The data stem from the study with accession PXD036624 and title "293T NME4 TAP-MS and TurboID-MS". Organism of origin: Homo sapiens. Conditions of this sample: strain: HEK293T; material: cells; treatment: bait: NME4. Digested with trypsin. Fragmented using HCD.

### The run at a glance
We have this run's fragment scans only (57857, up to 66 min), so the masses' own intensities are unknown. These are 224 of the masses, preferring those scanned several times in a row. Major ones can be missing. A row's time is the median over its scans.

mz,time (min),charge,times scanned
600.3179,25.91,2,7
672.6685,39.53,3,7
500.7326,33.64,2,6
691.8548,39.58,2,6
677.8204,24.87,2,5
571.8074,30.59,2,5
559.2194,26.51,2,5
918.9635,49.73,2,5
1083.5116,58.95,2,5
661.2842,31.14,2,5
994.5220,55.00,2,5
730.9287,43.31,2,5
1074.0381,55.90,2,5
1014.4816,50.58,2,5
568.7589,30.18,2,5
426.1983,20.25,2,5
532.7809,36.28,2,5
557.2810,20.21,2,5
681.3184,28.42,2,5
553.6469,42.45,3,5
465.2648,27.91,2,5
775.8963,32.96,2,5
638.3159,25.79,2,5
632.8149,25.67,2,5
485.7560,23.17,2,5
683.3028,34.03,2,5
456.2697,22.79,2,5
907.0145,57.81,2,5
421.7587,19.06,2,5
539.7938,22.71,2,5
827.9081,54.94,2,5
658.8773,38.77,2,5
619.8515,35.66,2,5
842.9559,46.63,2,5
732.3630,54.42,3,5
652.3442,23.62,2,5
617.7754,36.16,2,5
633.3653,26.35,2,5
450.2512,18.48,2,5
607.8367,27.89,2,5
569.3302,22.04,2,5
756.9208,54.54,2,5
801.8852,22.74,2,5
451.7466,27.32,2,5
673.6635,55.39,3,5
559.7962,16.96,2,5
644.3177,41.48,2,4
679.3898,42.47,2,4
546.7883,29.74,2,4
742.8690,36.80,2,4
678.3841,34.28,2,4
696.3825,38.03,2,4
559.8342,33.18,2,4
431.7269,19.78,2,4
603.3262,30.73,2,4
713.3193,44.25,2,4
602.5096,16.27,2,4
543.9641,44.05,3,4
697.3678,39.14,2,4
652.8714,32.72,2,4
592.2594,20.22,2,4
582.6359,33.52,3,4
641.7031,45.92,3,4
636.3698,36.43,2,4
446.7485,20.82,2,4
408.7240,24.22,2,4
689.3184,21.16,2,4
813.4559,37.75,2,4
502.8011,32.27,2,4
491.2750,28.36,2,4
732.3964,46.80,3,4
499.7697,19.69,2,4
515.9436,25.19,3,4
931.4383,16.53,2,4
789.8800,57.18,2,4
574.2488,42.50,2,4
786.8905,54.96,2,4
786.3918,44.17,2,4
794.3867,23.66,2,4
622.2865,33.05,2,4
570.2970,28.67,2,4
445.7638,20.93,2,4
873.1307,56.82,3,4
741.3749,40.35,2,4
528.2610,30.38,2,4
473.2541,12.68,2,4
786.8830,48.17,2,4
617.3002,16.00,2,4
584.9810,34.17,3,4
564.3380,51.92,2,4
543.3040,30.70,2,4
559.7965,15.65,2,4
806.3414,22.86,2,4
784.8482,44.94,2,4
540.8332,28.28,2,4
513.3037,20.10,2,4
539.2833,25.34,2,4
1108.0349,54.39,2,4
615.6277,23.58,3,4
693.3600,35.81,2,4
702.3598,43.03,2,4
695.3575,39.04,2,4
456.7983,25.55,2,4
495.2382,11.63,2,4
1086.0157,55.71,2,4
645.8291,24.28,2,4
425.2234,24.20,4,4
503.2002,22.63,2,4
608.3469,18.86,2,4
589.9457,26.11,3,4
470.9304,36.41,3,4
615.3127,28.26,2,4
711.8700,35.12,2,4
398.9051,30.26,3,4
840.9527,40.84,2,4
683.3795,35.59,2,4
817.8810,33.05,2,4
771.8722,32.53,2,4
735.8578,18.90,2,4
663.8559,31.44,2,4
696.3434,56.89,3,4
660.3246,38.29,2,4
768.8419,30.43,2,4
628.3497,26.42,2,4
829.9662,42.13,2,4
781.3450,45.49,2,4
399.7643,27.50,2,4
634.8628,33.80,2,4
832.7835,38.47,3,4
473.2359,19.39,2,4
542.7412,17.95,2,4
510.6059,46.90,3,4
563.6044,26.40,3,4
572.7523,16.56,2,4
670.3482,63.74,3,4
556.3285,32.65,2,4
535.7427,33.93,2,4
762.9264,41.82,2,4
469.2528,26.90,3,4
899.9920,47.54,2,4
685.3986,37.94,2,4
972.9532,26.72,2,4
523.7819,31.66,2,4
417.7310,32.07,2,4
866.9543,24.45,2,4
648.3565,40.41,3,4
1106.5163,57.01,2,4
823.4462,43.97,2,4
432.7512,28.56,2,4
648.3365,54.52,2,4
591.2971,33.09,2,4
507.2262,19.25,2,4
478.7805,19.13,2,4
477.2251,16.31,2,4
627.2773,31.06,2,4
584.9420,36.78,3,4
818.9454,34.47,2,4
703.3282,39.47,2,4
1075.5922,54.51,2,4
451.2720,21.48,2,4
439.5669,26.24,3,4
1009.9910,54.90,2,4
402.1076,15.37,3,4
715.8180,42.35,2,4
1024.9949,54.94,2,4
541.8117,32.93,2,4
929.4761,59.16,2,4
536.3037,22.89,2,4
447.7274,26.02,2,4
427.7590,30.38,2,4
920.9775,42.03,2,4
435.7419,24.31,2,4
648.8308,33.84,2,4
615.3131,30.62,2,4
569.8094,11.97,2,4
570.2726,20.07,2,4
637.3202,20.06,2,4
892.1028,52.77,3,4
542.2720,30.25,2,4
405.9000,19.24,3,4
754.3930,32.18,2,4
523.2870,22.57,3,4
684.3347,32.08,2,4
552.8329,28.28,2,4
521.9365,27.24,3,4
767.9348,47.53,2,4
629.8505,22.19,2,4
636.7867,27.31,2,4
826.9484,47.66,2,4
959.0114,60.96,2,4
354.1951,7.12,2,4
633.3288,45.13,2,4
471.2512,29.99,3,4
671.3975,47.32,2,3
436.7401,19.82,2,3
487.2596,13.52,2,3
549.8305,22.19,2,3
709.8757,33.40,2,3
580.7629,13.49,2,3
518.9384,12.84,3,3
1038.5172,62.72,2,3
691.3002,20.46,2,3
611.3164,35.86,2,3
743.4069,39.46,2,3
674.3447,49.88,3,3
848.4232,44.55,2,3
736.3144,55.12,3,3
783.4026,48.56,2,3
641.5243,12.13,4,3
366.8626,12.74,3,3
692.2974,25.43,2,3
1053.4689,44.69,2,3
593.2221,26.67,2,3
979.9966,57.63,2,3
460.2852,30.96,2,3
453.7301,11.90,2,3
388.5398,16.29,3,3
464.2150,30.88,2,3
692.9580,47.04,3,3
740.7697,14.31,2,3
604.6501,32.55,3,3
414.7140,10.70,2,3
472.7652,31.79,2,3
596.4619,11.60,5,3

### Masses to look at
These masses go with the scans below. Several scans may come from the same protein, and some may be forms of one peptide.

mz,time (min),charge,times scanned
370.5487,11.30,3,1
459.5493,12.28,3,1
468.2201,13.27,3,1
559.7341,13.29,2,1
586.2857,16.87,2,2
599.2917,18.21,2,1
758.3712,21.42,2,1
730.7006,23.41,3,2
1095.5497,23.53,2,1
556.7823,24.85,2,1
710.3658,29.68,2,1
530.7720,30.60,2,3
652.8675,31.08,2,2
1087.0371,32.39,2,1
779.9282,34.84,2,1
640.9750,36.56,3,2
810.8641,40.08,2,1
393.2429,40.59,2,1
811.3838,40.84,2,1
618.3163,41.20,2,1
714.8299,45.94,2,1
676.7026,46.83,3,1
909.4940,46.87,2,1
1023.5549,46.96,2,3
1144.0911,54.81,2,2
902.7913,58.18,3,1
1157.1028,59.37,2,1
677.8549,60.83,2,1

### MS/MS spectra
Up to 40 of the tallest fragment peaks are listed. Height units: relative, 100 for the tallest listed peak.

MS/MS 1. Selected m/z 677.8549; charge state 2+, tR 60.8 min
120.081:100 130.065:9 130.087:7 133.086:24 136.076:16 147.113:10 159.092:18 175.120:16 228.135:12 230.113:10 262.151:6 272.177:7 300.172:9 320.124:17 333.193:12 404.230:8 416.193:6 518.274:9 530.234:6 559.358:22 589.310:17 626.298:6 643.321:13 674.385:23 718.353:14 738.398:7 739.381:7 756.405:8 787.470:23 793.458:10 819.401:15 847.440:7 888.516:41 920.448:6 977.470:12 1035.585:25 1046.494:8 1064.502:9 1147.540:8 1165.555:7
Suggested sequence: DGFFTLDSALLR
Match confidence: 99%
Alternatives: none close
From: Pseudouridylate synthase TRUB2, mitochondrial (TRUB2, O95900)
Peak identities: 120.081 Imm-F; 888.516 y8; 1035.585 y9; 787.470 y7; 674.385 y6; 559.358 y5; 320.124 b3; 175.120 y1

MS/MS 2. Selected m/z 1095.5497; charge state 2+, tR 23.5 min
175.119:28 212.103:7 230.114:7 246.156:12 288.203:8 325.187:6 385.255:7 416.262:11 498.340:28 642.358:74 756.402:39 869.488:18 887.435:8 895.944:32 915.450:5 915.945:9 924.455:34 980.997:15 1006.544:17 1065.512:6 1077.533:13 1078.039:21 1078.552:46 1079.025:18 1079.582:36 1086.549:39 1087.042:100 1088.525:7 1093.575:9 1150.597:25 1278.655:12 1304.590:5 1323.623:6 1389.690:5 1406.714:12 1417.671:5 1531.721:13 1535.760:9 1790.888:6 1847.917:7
Suggested sequence: QTLGPGTEQQGSHLNPEQLR
Match confidence: 99%
Alternatives: none close
From: Alanine--tRNA ligase, mitochondrial (AARS2, Q5JTZ9)
Peak identities: 1087.042 precursor-NH3 2+; 642.358 y5; 1086.549 precursor-H2O 2+; 756.402 y6; 924.455 y17 2+; 895.944 y16 2+; 175.119 y1; 1150.597 y10; 869.488 y7; 1006.544 y8; 980.997 y18 2+; 1531.721 b15-NH3; 1278.655 y11; 1406.714 y12; 416.262 y3; 915.945 y17-NH3 2+; 1093.575 y9; 1535.760 y13; 288.203 y2; 887.435 y16-NH3 2+; 230.114 b2; 1847.917 y17; 212.103 b2-H2O; 1790.888 y16; 325.187 b3-H2O; 1389.690 y12-NH3; 1304.590 b13-NH3; 915.450 y17-H2O 2+; 1417.671 b14-NH3

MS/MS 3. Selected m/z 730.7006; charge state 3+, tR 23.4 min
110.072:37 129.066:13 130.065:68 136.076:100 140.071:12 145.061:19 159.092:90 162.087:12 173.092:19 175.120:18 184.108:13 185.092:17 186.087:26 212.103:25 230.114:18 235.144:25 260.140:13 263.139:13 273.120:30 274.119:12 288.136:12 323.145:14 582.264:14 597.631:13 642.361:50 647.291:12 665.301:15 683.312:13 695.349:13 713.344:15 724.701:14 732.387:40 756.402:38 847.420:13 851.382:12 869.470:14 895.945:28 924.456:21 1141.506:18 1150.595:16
Same neutral mass as scan 2, at another charge and at about the same time. Recurring here: scan 2's b2, y1, y5, y6, y10, y16 2+ and y17 2+.
Suggested sequence: QTLGPGTEQQGSHLNPEQLR
Match confidence: 90%
Alternatives: none close
From: Alanine--tRNA ligase, mitochondrial (AARS2, Q5JTZ9)
Peak identities: 642.361 y5; 756.402 y6; 110.072 Imm-H; 273.120 int QGS; 895.945 y16 2+; 212.103 b2-H2O; 924.456 y17 2+; 175.120 y1; 230.114 b2; 1150.595 y10; 724.701 precursor-H2O 3+; 695.349 y12-NH3 2+; 847.420 y15 2+

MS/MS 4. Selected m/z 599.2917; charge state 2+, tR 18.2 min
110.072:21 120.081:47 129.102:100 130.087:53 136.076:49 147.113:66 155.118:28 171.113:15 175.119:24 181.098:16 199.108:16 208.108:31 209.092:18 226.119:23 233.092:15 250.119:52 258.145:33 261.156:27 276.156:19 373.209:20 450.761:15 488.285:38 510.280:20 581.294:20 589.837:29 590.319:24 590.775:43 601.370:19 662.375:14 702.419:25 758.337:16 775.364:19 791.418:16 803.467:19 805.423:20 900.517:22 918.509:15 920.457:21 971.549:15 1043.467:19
Suggested sequence: (+26.02)-KGEFETGFEK
Match confidence: 90%
Alternatives: none close
From: Isoform 2 of Eukaryotic peptide chain release factor GTP-binding subunit ERF3A (GSPT1, P15170-2) (or a close relative)
Peak identities: 129.102 y1-H2O; 147.113 y1; 130.087 y1-NH3; 120.081 Imm-F; 590.775 precursor-NH3 2+; 258.145 y2-H2O; 155.118 b1; 581.294 y5; 775.364 b7; 276.156 y2; 1043.467 y9; 758.337 b7-NH3

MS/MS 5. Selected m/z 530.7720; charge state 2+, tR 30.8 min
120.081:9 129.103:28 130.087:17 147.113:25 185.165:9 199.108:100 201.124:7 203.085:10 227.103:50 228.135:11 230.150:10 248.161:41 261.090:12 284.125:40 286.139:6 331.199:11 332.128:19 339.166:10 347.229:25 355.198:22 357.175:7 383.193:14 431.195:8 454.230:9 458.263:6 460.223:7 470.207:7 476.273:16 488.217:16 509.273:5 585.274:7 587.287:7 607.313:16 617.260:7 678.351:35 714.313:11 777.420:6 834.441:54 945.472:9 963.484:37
Suggested sequence: PEGVAMEVTK
Match confidence: 99%
Alternatives: none close
From: Small ribosomal subunit protein uS10m (MRPS10, P82664)
Peak identities: 199.108 a2; 834.441 y8; 227.103 b2; 248.161 y2; 284.125 b3; 963.484 y9; 678.351 y6; 129.103 y1-H2O; 147.113 y1; 347.229 y3; 355.198 a4; 332.128 int AME; 130.087 y1-NH3; 607.313 y5; 476.273 y4; 383.193 b4; 261.090 int ME; 228.135 int GVA; 714.313 b7; 230.150 y2-H2O; 203.085 int AM; 454.230 b5; 945.472 y9-H2O; 431.195 int VAME; 585.274 b6; 357.175 int EGVA; 201.124 int VT; 286.139 int EGV; 777.420 y7; 458.263 y4-H2O

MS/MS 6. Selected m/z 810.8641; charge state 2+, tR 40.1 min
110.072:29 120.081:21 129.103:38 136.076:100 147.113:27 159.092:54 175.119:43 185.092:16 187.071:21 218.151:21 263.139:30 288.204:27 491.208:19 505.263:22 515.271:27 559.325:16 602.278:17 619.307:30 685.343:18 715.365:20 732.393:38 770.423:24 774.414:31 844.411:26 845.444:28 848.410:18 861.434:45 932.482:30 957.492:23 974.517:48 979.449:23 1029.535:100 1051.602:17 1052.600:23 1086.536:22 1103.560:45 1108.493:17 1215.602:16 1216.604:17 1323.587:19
Suggested sequence: not identified

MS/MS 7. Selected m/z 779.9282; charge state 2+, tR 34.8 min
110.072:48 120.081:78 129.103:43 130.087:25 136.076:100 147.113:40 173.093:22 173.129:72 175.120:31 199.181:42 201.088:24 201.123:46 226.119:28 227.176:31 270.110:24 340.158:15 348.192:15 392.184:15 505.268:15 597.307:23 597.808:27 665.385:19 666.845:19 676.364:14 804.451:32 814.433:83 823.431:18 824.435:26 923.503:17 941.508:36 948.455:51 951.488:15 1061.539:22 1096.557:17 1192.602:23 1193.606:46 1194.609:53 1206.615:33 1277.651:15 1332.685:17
Suggested sequence: ILYDLHSEVQTLK
Match confidence: 90%
Alternatives: none close
From: Spindle and kinetochore-associated protein 3 (SKA3, Q8IX90)
Peak identities: 136.076 Imm-Y; 110.072 Imm-H; 129.103 y1-H2O; 199.181 a2; 147.113 y1; 941.508 y8; 804.451 y7; 227.176 b2; 824.435 b7-H2O; 130.087 y1-NH3; 666.845 y11 2+; 923.503 y8-H2O; 1332.685 y11; 505.268 b4; 392.184 int LYD
Another precursor seems to contribute: SLFSPQNTLAAPTGHPPTSGVEK, charge 3, m/z 779.40; its peaks: 201.123 b2; 348.192 b3; 814.433 y8; 951.488 y9; 1206.615 y12; 1277.651 y13

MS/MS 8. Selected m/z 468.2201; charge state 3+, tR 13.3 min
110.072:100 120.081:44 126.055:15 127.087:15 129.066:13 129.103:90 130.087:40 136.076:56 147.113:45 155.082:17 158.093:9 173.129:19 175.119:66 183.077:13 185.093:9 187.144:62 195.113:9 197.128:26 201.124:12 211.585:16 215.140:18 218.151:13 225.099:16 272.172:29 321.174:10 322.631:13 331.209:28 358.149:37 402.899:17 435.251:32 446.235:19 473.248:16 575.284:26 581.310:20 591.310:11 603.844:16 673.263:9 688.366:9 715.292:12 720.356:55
Suggested sequence: (+26.02)-AGGHHNDLEDVGR
Match confidence: 70%
Alternatives: none close
From: Alanine--tRNA ligase, mitochondrial (AARS2, Q5JTZ9), if the peptide is right
Peak identities: 110.072 Imm-H; 175.119 y1; 358.149 b7 2+; 331.209 y3; 575.284 y5; 446.235 y4; 155.082 b2; 127.087 a2; 715.292 b7; 688.366 y6; 158.093 y1-NH3

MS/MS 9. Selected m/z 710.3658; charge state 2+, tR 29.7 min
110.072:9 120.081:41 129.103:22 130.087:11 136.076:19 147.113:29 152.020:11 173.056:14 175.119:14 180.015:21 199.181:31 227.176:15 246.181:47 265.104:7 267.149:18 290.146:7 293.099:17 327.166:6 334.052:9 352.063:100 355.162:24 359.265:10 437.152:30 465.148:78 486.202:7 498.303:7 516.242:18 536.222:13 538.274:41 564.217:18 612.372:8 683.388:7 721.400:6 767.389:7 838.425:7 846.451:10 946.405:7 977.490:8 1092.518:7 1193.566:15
Suggested sequence: LLTDMYNAHLTK
Match confidence: 90%
Alternatives: none close
From: Pseudouridylate synthase TRUB2, mitochondrial (TRUB2, O95900)
Peak identities: 199.181 a2; 147.113 y1; 129.103 y1-H2O; 136.076 Imm-Y; 1193.566 y10; 227.176 b2; 130.087 y1-NH3; 846.451 y7; 110.072 Imm-H; 977.490 y8; 498.303 y4; 1092.518 y9; 683.388 y6

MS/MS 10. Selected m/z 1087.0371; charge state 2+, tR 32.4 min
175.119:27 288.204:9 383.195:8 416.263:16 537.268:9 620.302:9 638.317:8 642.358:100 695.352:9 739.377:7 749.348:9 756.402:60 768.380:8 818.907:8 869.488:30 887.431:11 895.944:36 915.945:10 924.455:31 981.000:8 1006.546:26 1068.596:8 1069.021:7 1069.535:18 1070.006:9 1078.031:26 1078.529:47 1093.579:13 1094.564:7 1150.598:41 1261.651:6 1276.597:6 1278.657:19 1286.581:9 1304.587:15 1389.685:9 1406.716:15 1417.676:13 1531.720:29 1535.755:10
Compared with scan 3, this peptide measures about 17.02 Da lighter. Recurring here: that scan's y1, y5, y6, y10, y16 2+ and y17 2+.
Suggested sequence: (-17.03)-QTLGPGTEQQGSHLNPEQLR
Match confidence: 99%
Alternatives: none close
From: Alanine--tRNA ligase, mitochondrial (AARS2, Q5JTZ9)
Peak identities: 642.358 y5; 756.402 y6; 1078.529 precursor-NH3 2+; 1150.598 y10; 895.944 y16 2+; 924.455 y17 2+; 869.488 y7; 1531.720 b15; 175.119 y1; 1078.031 precursor-H2O 2+; 1006.546 y8; 1278.657 y11; 416.263 y3; 1304.587 b13; 1406.716 y12; 1093.579 y9; 1417.676 b14; 887.431 y16-NH3 2+; 915.945 y17-NH3 2+; 1535.755 y13; 695.352 y12-NH3 2+; 749.348 b8-H2O; 288.204 y2; 537.268 b6; 620.302 b7-H2O; 1389.685 y12-NH3; 1286.581 b13-H2O; 638.317 b7; 818.907 y14 2+; 981.000 y18 2+; 768.380 y13 2+; 383.195 b4; 739.377 y6-NH3; 1276.597 a13

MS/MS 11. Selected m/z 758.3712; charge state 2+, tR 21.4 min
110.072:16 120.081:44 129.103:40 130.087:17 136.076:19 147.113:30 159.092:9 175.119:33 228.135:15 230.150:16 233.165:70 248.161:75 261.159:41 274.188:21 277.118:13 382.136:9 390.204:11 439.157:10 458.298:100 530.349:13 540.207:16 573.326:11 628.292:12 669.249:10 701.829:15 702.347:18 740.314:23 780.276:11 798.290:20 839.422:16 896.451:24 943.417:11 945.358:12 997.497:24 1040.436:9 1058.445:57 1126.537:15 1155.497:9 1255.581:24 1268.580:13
Suggested sequence: LFEETGHEDPITK
Match confidence: 99%
Alternatives: none close
From: Prolyl endopeptidase-like (PREPL, Q4J6C6)
Peak identities: 458.298 y4; 248.161 y2; 233.165 a2; 1058.445 b9; 120.081 Imm-F; 261.159 b2; 129.103 y1-H2O; 147.113 y1; 997.497 y9; 1255.581 y11; 896.451 y8; 130.087 y1-NH3; 839.422 y7; 110.072 Imm-H; 230.150 y2-H2O; 701.829 y12 2+; 1126.537 y10; 277.118 int FE; 1268.580 b11; 628.292 y11 2+; 943.417 b8; 573.326 y5; 390.204 b3; 439.157 int GHED; 1155.497 b10; 382.136 int HED; 1040.436 b9-H2O

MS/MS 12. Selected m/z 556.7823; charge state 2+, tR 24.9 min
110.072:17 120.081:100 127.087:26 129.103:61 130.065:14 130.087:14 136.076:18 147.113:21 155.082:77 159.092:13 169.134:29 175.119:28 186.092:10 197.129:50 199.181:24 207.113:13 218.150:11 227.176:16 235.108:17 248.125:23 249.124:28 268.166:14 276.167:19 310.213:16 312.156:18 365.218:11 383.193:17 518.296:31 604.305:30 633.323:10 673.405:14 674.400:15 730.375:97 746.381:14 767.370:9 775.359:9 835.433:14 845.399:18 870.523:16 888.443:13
Suggested sequence: (+26.02)-AGLDPDLETR
Match confidence: 85%
Alternatives: none close
From: Alanine--tRNA ligase, mitochondrial (AARS2, Q5JTZ9)
Peak identities: 730.375 y6; 155.082 b2; 518.296 y4; 175.119 y1; 127.087 a2; 276.167 y2; 845.399 y7; 383.193 b4; 268.166 b3; 633.323 y5

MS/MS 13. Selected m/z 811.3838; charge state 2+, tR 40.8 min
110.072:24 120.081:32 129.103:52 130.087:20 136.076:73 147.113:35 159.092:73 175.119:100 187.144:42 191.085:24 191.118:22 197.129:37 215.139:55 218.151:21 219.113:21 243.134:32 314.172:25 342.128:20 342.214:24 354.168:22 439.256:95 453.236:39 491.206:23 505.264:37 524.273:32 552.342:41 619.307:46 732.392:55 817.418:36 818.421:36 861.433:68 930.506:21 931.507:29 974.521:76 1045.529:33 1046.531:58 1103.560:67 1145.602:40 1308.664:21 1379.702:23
Suggested sequence: MSGGWELELNGTEAK
Match confidence: 99%
Alternatives: none close
From: Complement component 1 Q subcomponent-binding protein, mitochondrial (C1QBP, Q07021)
Peak identities: 974.521 y9; 159.092 Imm-W; 861.433 y8; 1103.560 y10; 732.392 y7; 129.103 y1-H2O; 619.307 y6; 505.264 y5; 147.113 y1; 191.085 a2; 218.151 y2; 130.087 y1-NH3

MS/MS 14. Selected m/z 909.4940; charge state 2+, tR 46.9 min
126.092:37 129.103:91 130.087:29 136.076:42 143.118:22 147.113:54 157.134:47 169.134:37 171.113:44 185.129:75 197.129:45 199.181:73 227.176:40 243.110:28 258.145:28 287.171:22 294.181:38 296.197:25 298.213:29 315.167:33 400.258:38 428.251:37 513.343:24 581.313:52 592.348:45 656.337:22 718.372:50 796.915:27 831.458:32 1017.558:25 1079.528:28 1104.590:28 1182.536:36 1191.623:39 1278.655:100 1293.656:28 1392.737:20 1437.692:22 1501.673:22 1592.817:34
Suggested sequence: TKPVVTISDEPDILYK
Match confidence: 70%
Alternatives: none close
From: Small ribosomal subunit protein uS10m (MRPS10, P82664), if the peptide is right
Peak identities: 129.103 y1-H2O; 147.113 y1; 136.076 Imm-Y; 130.087 y1-NH3; 1079.528 y9; 1293.656 y11; 1392.737 y12

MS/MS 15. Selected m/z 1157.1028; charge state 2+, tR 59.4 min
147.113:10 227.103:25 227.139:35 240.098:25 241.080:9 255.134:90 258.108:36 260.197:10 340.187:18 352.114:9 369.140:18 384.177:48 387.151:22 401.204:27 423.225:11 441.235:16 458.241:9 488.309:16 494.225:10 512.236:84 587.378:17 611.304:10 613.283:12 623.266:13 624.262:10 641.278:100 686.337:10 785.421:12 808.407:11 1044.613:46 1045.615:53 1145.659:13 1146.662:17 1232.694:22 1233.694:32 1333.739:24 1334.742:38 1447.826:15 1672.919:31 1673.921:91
Suggested sequence: (+26.02)-VEEQEPELTSTPNFVVEVIK
Match confidence: 85%
Alternatives: none close
From: Complement component 1 Q subcomponent-binding protein, mitochondrial (C1QBP, Q07021)
Peak identities: 641.278 b5; 255.134 b2; 512.236 b4; 1045.615 y9 iso1; 384.177 b3; 1044.613 y9; 1334.742 y12 iso1; 258.108 int EQ; 227.139 a2; 1233.694 y11 iso1; 1672.919 y15; 240.098 int EQ-H2O; 227.103 int EP; 1333.739 y12; 387.151 int EEQ; 1232.694 y11; 340.187 int PEL; 369.140 int EEQ-H2O; 1146.662 y10 iso1; 587.378 y5; 441.235 int PELT; 488.309 y4; 623.266 b5-H2O; 1145.659 y10; 613.283 a5; 260.197 y2; 494.225 b4-H2O; 147.113 y1; 458.241 int PNFV

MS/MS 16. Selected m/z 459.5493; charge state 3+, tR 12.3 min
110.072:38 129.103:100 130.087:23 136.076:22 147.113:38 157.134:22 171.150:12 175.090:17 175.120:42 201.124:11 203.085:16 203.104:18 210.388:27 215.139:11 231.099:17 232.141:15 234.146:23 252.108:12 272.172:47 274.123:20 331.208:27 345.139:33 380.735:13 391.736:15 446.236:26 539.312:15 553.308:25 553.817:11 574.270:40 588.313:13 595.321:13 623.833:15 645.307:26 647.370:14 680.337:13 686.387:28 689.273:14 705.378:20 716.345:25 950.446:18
Suggested sequence: AGGHHNDLEDVGR
Match confidence: 90%
Alternatives: none close
From: Alanine--tRNA ligase, mitochondrial (AARS2, Q5JTZ9)
Peak identities: 175.120 y1; 110.072 Imm-H; 345.139 b7 2+; 331.208 y3; 446.236 y4; 232.141 y2; 689.273 b7; 252.108 int GGH

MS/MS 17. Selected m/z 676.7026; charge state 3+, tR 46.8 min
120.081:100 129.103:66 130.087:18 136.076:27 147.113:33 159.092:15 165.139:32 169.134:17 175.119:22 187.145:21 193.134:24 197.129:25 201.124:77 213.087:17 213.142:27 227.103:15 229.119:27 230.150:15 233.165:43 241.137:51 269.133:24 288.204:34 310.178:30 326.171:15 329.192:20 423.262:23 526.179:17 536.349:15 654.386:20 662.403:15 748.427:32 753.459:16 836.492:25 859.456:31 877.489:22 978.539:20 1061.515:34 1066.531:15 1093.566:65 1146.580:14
Suggested sequence: DLTKPVVTISD(-18.01)EPDILYK
Match confidence: 40%
Alternatives: DLTKPVVTISDE(-18.01)PDILYK - 20%; DLTKPVVTIS(-18.01)DEPDILYK - 20%; DLTKPVVT(-18.01)ISDEPDILYK - 5%
Localization is not certain.
From: Small ribosomal subunit protein uS10m (MRPS10, P82664)
Peak identities for the first candidate: 201.124 a2; 129.103 y1-H2O; 1061.515 y9; 147.113 y1; 748.427 y6; 859.456 y7-H2O; 310.178 y2; 136.076 Imm-Y; 229.119 b2; 836.492 b8-H2O; 423.262 y3; 654.386 b6; 130.087 y1-NH3; 753.459 b7; 536.349 y4; 326.171 int PDI

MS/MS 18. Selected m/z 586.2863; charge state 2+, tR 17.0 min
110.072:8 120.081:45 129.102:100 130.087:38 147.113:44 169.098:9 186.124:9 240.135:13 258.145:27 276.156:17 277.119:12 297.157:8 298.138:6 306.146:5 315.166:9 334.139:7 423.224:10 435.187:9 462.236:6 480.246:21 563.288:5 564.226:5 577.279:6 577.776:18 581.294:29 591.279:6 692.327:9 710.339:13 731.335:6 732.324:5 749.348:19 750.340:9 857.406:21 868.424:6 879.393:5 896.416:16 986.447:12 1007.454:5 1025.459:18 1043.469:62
Relative to scan 4, the neutral mass is about 26.01 Da lighter. Shared peaks include that scan's y1, y2, y5 and y9. Shifted by that mass: that scan's b7 to 749.348.
Suggested sequence: KGEFETGFEK
Match confidence: 99%
Alternatives: none close
From: Isoform 2 of Eukaryotic peptide chain release factor GTP-binding subunit ERF3A (GSPT1, P15170-2) (or a close relative)
Peak identities: 129.102 y1-H2O; 1043.469 y9; 120.081 Imm-F; 147.113 y1; 130.087 y1-NH3; 581.294 y5; 258.145 y2-H2O; 857.406 y7; 480.246 y4; 749.348 b7; 1025.459 b9; 577.776 precursor-NH3 2+; 276.156 y2; 896.416 b8; 710.339 y6; 986.447 y8; 277.119 int EF; 423.224 y3; 169.098 b2-NH3; 692.327 b6; 186.124 b2; 435.187 int FETG; 315.166 b3; 297.157 b3-H2O; 334.139 int GEF; 591.279 b5; 298.138 b3-NH3; 868.424 a8; 731.335 b7-H2O; 462.236 b4; 577.279 precursor-H2O 2+; 563.288 y5-H2O; 1007.454 b9-H2O; 732.324 b7-NH3; 879.393 b8-NH3; 306.146 int TGF

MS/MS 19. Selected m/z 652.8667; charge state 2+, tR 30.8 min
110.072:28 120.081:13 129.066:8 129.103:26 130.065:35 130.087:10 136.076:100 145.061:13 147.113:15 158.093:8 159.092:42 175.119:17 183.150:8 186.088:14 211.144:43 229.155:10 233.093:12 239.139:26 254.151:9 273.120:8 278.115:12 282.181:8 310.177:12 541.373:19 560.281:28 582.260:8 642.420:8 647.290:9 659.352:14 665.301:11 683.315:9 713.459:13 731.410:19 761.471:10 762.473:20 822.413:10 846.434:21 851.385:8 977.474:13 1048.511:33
Suggested sequence: YNSNLATPIAIK
Match confidence: 90%
Alternatives: none close
From: Spindle and kinetochore-associated protein 3 (SKA3, Q8IX90)
Peak identities: 136.076 Imm-Y; 129.103 y1-H2O; 541.373 y5; 147.113 y1; 713.459 y7; 278.115 b2; 130.087 y1-NH3; 282.181 int PIA; 642.420 y6

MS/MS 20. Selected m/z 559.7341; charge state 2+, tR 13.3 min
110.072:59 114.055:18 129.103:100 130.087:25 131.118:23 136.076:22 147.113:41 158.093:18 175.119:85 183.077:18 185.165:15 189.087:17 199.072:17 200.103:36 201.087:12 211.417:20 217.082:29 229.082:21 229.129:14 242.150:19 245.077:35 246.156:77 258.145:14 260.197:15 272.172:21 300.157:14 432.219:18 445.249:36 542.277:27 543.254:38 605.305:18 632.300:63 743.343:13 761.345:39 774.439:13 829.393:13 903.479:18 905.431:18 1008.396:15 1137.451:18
Suggested sequence: (+42.01)-ADEEAEQER
Match confidence: 99%
Alternatives: none close
From: Zinc finger protein 292 (ZNF292, O60281)
Peak identities: 175.119 y1; 632.300 y5; 761.345 y6; 543.254 y4-H2O; 229.082 b2; 432.219 y3; 158.093 y1-NH3; 114.055 b1; 743.343 y6-H2O; 201.087 a2

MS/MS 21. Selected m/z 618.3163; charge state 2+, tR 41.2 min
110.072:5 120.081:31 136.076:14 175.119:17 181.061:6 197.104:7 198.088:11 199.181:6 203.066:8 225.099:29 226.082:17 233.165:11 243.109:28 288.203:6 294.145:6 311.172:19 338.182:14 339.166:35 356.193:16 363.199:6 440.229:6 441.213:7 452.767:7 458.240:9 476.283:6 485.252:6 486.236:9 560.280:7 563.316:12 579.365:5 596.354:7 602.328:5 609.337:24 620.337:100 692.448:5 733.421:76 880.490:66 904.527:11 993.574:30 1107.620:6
Suggested sequence: SDEPDILYKR
Match confidence: 85%
Alternatives: none close
From: Small ribosomal subunit protein uS10m (MRPS10, P82664)
Peak identities: 175.119 y1; 136.076 Imm-Y; 904.527 y7; 203.066 b2; 452.767 y7 2+; 692.448 y5; 579.365 y4

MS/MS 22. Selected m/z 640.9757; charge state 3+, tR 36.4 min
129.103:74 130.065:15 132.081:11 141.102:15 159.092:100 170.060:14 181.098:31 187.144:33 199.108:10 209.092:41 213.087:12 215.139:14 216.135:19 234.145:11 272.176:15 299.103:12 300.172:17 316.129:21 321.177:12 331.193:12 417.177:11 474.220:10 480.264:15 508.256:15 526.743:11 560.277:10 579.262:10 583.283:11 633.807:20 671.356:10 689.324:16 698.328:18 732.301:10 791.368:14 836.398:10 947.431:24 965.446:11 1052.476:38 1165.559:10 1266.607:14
Suggested sequence: EPIWETLSEEKEESKS
Match confidence: 99%
Alternatives: none close
From: Small ribosomal subunit protein uS10m (MRPS10, P82664)
Peak identities: 159.092 Imm-W; 209.092 b2-H2O; 1052.476 y9; 187.144 int TL-CO; 947.431 y8-H2O; 316.129 int WE; 633.807 y11 2+; 216.135 y2-H2O; 698.328 y12 2+; 300.172 int IW; 689.324 y12-H2O 2+; 508.256 b4-H2O; 272.176 int IW-CO; 791.368 y13 2+; 215.139 int TL; 1266.607 y11; 321.177 y3; 234.145 y2; 526.743 y9 2+; 965.446 y8; 417.177 int WET; 583.283 y10 2+; 836.398 y7; 579.262 y5; 199.108 a2; 474.220 y8-H2O 2+; 1165.559 y10

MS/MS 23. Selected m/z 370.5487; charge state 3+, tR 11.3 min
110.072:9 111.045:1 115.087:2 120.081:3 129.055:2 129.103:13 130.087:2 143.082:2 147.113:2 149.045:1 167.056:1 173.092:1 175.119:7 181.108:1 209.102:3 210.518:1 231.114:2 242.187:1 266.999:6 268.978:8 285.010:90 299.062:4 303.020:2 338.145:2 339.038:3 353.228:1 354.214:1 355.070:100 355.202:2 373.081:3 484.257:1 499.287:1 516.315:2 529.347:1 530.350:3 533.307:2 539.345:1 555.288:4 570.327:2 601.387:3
Suggested sequence: LKEAIAEHAK
Match confidence: 90%
Alternatives: none close
From: Prolyl endopeptidase-like (PREPL, Q4J6C6)
Peak identities: 129.103 y1-H2O; 110.072 Imm-H; 555.288 y5; 147.113 y1; 130.087 y1-NH3; 484.257 y4; 242.187 b2

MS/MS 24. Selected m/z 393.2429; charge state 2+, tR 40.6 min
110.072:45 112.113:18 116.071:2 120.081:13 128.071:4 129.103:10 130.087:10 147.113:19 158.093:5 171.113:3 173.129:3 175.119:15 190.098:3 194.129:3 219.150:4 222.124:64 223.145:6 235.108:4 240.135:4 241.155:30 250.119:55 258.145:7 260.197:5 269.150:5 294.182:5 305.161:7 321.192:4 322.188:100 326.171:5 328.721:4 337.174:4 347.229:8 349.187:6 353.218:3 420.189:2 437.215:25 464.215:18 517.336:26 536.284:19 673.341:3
Suggested sequence: (+26.02)-ELGISIK
Match confidence: 75%
Alternatives: none close
From: Small ribosomal subunit protein uS10m (MRPS10, P82664) (or a close relative), if the peptide is right
Peak identities: 241.155 a2; 517.336 y5; 147.113 y1; 130.087 y1-NH3; 129.103 y1-H2O; 347.229 y3; 269.150 b2; 326.171 b3; 260.197 y2; 128.071 a1

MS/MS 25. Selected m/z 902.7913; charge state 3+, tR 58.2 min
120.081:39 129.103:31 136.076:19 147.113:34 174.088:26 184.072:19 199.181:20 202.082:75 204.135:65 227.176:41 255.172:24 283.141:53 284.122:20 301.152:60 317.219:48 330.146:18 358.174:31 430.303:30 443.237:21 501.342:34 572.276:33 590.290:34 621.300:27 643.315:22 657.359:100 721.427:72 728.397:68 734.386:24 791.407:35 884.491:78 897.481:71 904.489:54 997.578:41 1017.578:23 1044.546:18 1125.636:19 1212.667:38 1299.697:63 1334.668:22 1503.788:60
Suggested sequence: (+42.01)-HNVEVLGILSDDVETDTVAPGENLK
Match confidence: 25%
Alternatives: none close
From: Isoform 2 of Eukaryotic peptide chain release factor GTP-binding subunit ERF3A (GSPT1, P15170-2) (or a close relative), if the peptide is right
Peak identities: 657.359 y6; 728.397 y7; 904.489 b8; 791.407 b7; 147.113 y1; 129.103 y1-H2O; 621.300 b5; 734.386 b6; 1017.578 b9; 1334.668 b12

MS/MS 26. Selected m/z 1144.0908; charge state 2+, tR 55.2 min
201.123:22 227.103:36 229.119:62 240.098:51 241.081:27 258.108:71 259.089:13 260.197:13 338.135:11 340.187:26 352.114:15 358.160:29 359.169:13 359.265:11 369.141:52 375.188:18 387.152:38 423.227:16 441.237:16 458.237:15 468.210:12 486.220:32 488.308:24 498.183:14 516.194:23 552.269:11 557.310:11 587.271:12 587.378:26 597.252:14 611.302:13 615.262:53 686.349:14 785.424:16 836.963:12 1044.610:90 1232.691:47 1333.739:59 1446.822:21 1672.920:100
Against scan 15, this peptide measures about 26.02 Da lighter. Shared peaks include that scan's y2, y4, y5, y9, y11, y12 and y15. Moved by the same mass: that scan's b3 to 358.160, b4 to 486.220, b5 to 615.262.
Suggested sequence: VEEQEPELTSTPNFVVEVIK
Match confidence: 99%
Alternatives: none close
From: Complement component 1 Q subcomponent-binding protein, mitochondrial (C1QBP, Q07021)
Peak identities: 1672.920 y15; 1044.610 y9; 258.108 int EQ; 229.119 b2; 1333.739 y12; 615.262 b5; 369.141 int EEQ-H2O; 240.098 int EQ-H2O; 1232.691 y11; 387.152 int EEQ; 227.103 int EP; 486.220 b4; 358.160 b3; 587.378 y5; 340.187 int PEL; 488.308 y4; 516.194 int EEQE; 201.123 a2; 1446.822 y13; 441.237 int PELT; 458.237 int PNFV; 686.349 int PNFVVE; 597.252 b5-H2O; 359.169 int PNF; 260.197 y2; 836.963 y15 2+; 587.271 a5; 468.210 b4-H2O; 557.310 int PNFVV; 359.265 y3

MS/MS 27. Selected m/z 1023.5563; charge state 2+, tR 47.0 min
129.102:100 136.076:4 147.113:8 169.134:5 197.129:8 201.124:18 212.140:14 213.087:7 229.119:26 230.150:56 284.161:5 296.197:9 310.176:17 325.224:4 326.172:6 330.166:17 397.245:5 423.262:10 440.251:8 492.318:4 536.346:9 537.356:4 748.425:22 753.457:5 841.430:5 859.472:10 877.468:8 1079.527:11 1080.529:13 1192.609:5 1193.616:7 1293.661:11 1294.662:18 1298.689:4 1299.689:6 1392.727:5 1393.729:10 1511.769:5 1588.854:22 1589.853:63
Suggested sequence: DLTKPVVTISDEPDILYK
Match confidence: 99%
Alternatives: none close
From: Small ribosomal subunit protein uS10m (MRPS10, P82664)
Peak identities: 129.102 y1-H2O; 229.119 b2; 748.425 y6; 1588.854 y14; 201.124 a2; 330.166 b3; 310.176 y2; 1080.529 y9 iso1; 1079.527 y9; 1293.661 y11; 423.262 y3; 536.346 y4; 296.197 int PVV; 440.251 b4-H2O; 877.468 y7; 147.113 y1; 1193.616 y10 iso1; 326.172 int PDI; 1299.689 b12 iso1; 1392.727 y12; 753.457 b7; 397.245 int PVVT; 1192.609 y10; 136.076 Imm-Y; 325.224 int KPV; 1298.689 b12

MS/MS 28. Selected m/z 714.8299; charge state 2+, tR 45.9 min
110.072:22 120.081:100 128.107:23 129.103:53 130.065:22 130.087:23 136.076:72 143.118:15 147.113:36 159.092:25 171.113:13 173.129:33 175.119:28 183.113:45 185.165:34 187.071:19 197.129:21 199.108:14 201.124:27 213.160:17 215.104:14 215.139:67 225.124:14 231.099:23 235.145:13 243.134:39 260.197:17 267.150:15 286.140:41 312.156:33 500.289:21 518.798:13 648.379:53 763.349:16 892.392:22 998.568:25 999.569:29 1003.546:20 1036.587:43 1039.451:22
Suggested sequence: ELFFEDSIDDAK
Match confidence: 90%
Alternatives: none close
From: CCR4-NOT transcription complex subunit 8 (CNOT8, Q9UFF9)
Peak identities: 120.081 Imm-F; 215.139 a2; 129.103 y1-H2O; 243.134 b2; 147.113 y1; 201.124 y2-NH3; 130.087 y1-NH3; 1039.451 y9; 892.392 y8; 763.349 y7; 225.124 b2-H2O

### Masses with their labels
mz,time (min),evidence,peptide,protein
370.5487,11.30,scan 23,LKEAIAEHAK,PREPL
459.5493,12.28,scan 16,AGGHHNDLEDVGR,AARS2
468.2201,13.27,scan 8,(+26.02)-AGGHHNDLEDVGR (uncertain),"AARS2, if the peptide is right"
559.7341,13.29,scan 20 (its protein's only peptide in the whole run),(+42.01)-ADEEAEQER,ZNF292 (rests on one peptide)
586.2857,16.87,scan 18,KGEFETGFEK,GSPT1 (or a close relative)
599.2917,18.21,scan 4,(+26.02)-KGEFETGFEK,GSPT1 (or a close relative)
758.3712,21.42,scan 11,LFEETGHEDPITK,PREPL
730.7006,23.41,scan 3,QTLGPGTEQQGSHLNPEQLR,AARS2
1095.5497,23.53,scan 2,QTLGPGTEQQGSHLNPEQLR,AARS2
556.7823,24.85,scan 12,(+26.02)-AGLDPDLETR,AARS2
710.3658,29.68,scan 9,LLTDMYNAHLTK,TRUB2
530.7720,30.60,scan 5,PEGVAMEVTK,MRPS10
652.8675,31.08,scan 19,YNSNLATPIAIK,SKA3
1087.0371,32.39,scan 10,(-17.03)-QTLGPGTEQQGSHLNPEQLR,AARS2
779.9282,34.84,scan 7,ILYDLHSEVQTLK,SKA3
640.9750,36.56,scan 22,EPIWETLSEEKEESKS,MRPS10
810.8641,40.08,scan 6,unassigned,-
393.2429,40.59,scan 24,(+26.02)-ELGISIK (uncertain),"MRPS10 (or a close relative), if the peptide is right"
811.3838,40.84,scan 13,MSGGWELELNGTEAK,C1QBP
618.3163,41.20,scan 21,SDEPDILYKR,MRPS10
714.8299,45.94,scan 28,ELFFEDSIDDAK,CNOT8
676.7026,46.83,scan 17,DLTKPVVTISD(-18.01)EPDILYK (site uncertain),MRPS10
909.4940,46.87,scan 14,TKPVVTISDEPDILYK (uncertain),"MRPS10, if the peptide is right"
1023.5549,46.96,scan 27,DLTKPVVTISDEPDILYK,MRPS10
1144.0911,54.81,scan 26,VEEQEPELTSTPNFVVEVIK,C1QBP
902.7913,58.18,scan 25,(+42.01)-HNVEVLGILSDDVETDTVAPGENLK (only a guess),"GSPT1 (or a close relative), if the peptide is right"
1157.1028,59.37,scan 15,(+26.02)-VEEQEPELTSTPNFVVEVIK,C1QBP
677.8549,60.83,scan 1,DGFFTLDSALLR,TRUB2

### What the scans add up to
- Scans 1 and 9: 2 peptides of Pseudouridylate synthase TRUB2, mitochondrial (TRUB2, O95900). These scans cover residues 115-126 and 260-271 of its 331 residues.
- Scans 2, 3, 10, 12 and 16: 3 peptides of Alanine--tRNA ligase, mitochondrial (AARS2, Q5JTZ9). These scans cover residues 111-123, 178-187 and 644-663 of its 985 residues. Scan 8 may belong here too.
- Scans 5, 17, 21, 22 and 27: 4 peptides of Small ribosomal subunit protein uS10m (MRPS10, P82664). These scans cover residues 57-75, 165-174 and 186-201 of its 201 residues. Scans 14 and 24 may belong here too.
- Scans 7 and 19: 2 peptides of Spindle and kinetochore-associated protein 3 (SKA3, Q8IX90). These scans cover residues 43-55 and 378-389 of its 412 residues.
- Scans 11 and 23: 2 peptides of Prolyl endopeptidase-like (PREPL, Q4J6C6). These scans cover residues 427-439 and 660-669 of its 727 residues.
- Scans 13, 15 and 26: 2 peptides of Complement component 1 Q subcomponent-binding protein, mitochondrial (C1QBP, Q07021). These scans cover residues 105-119 and 155-174 of its 282 residues.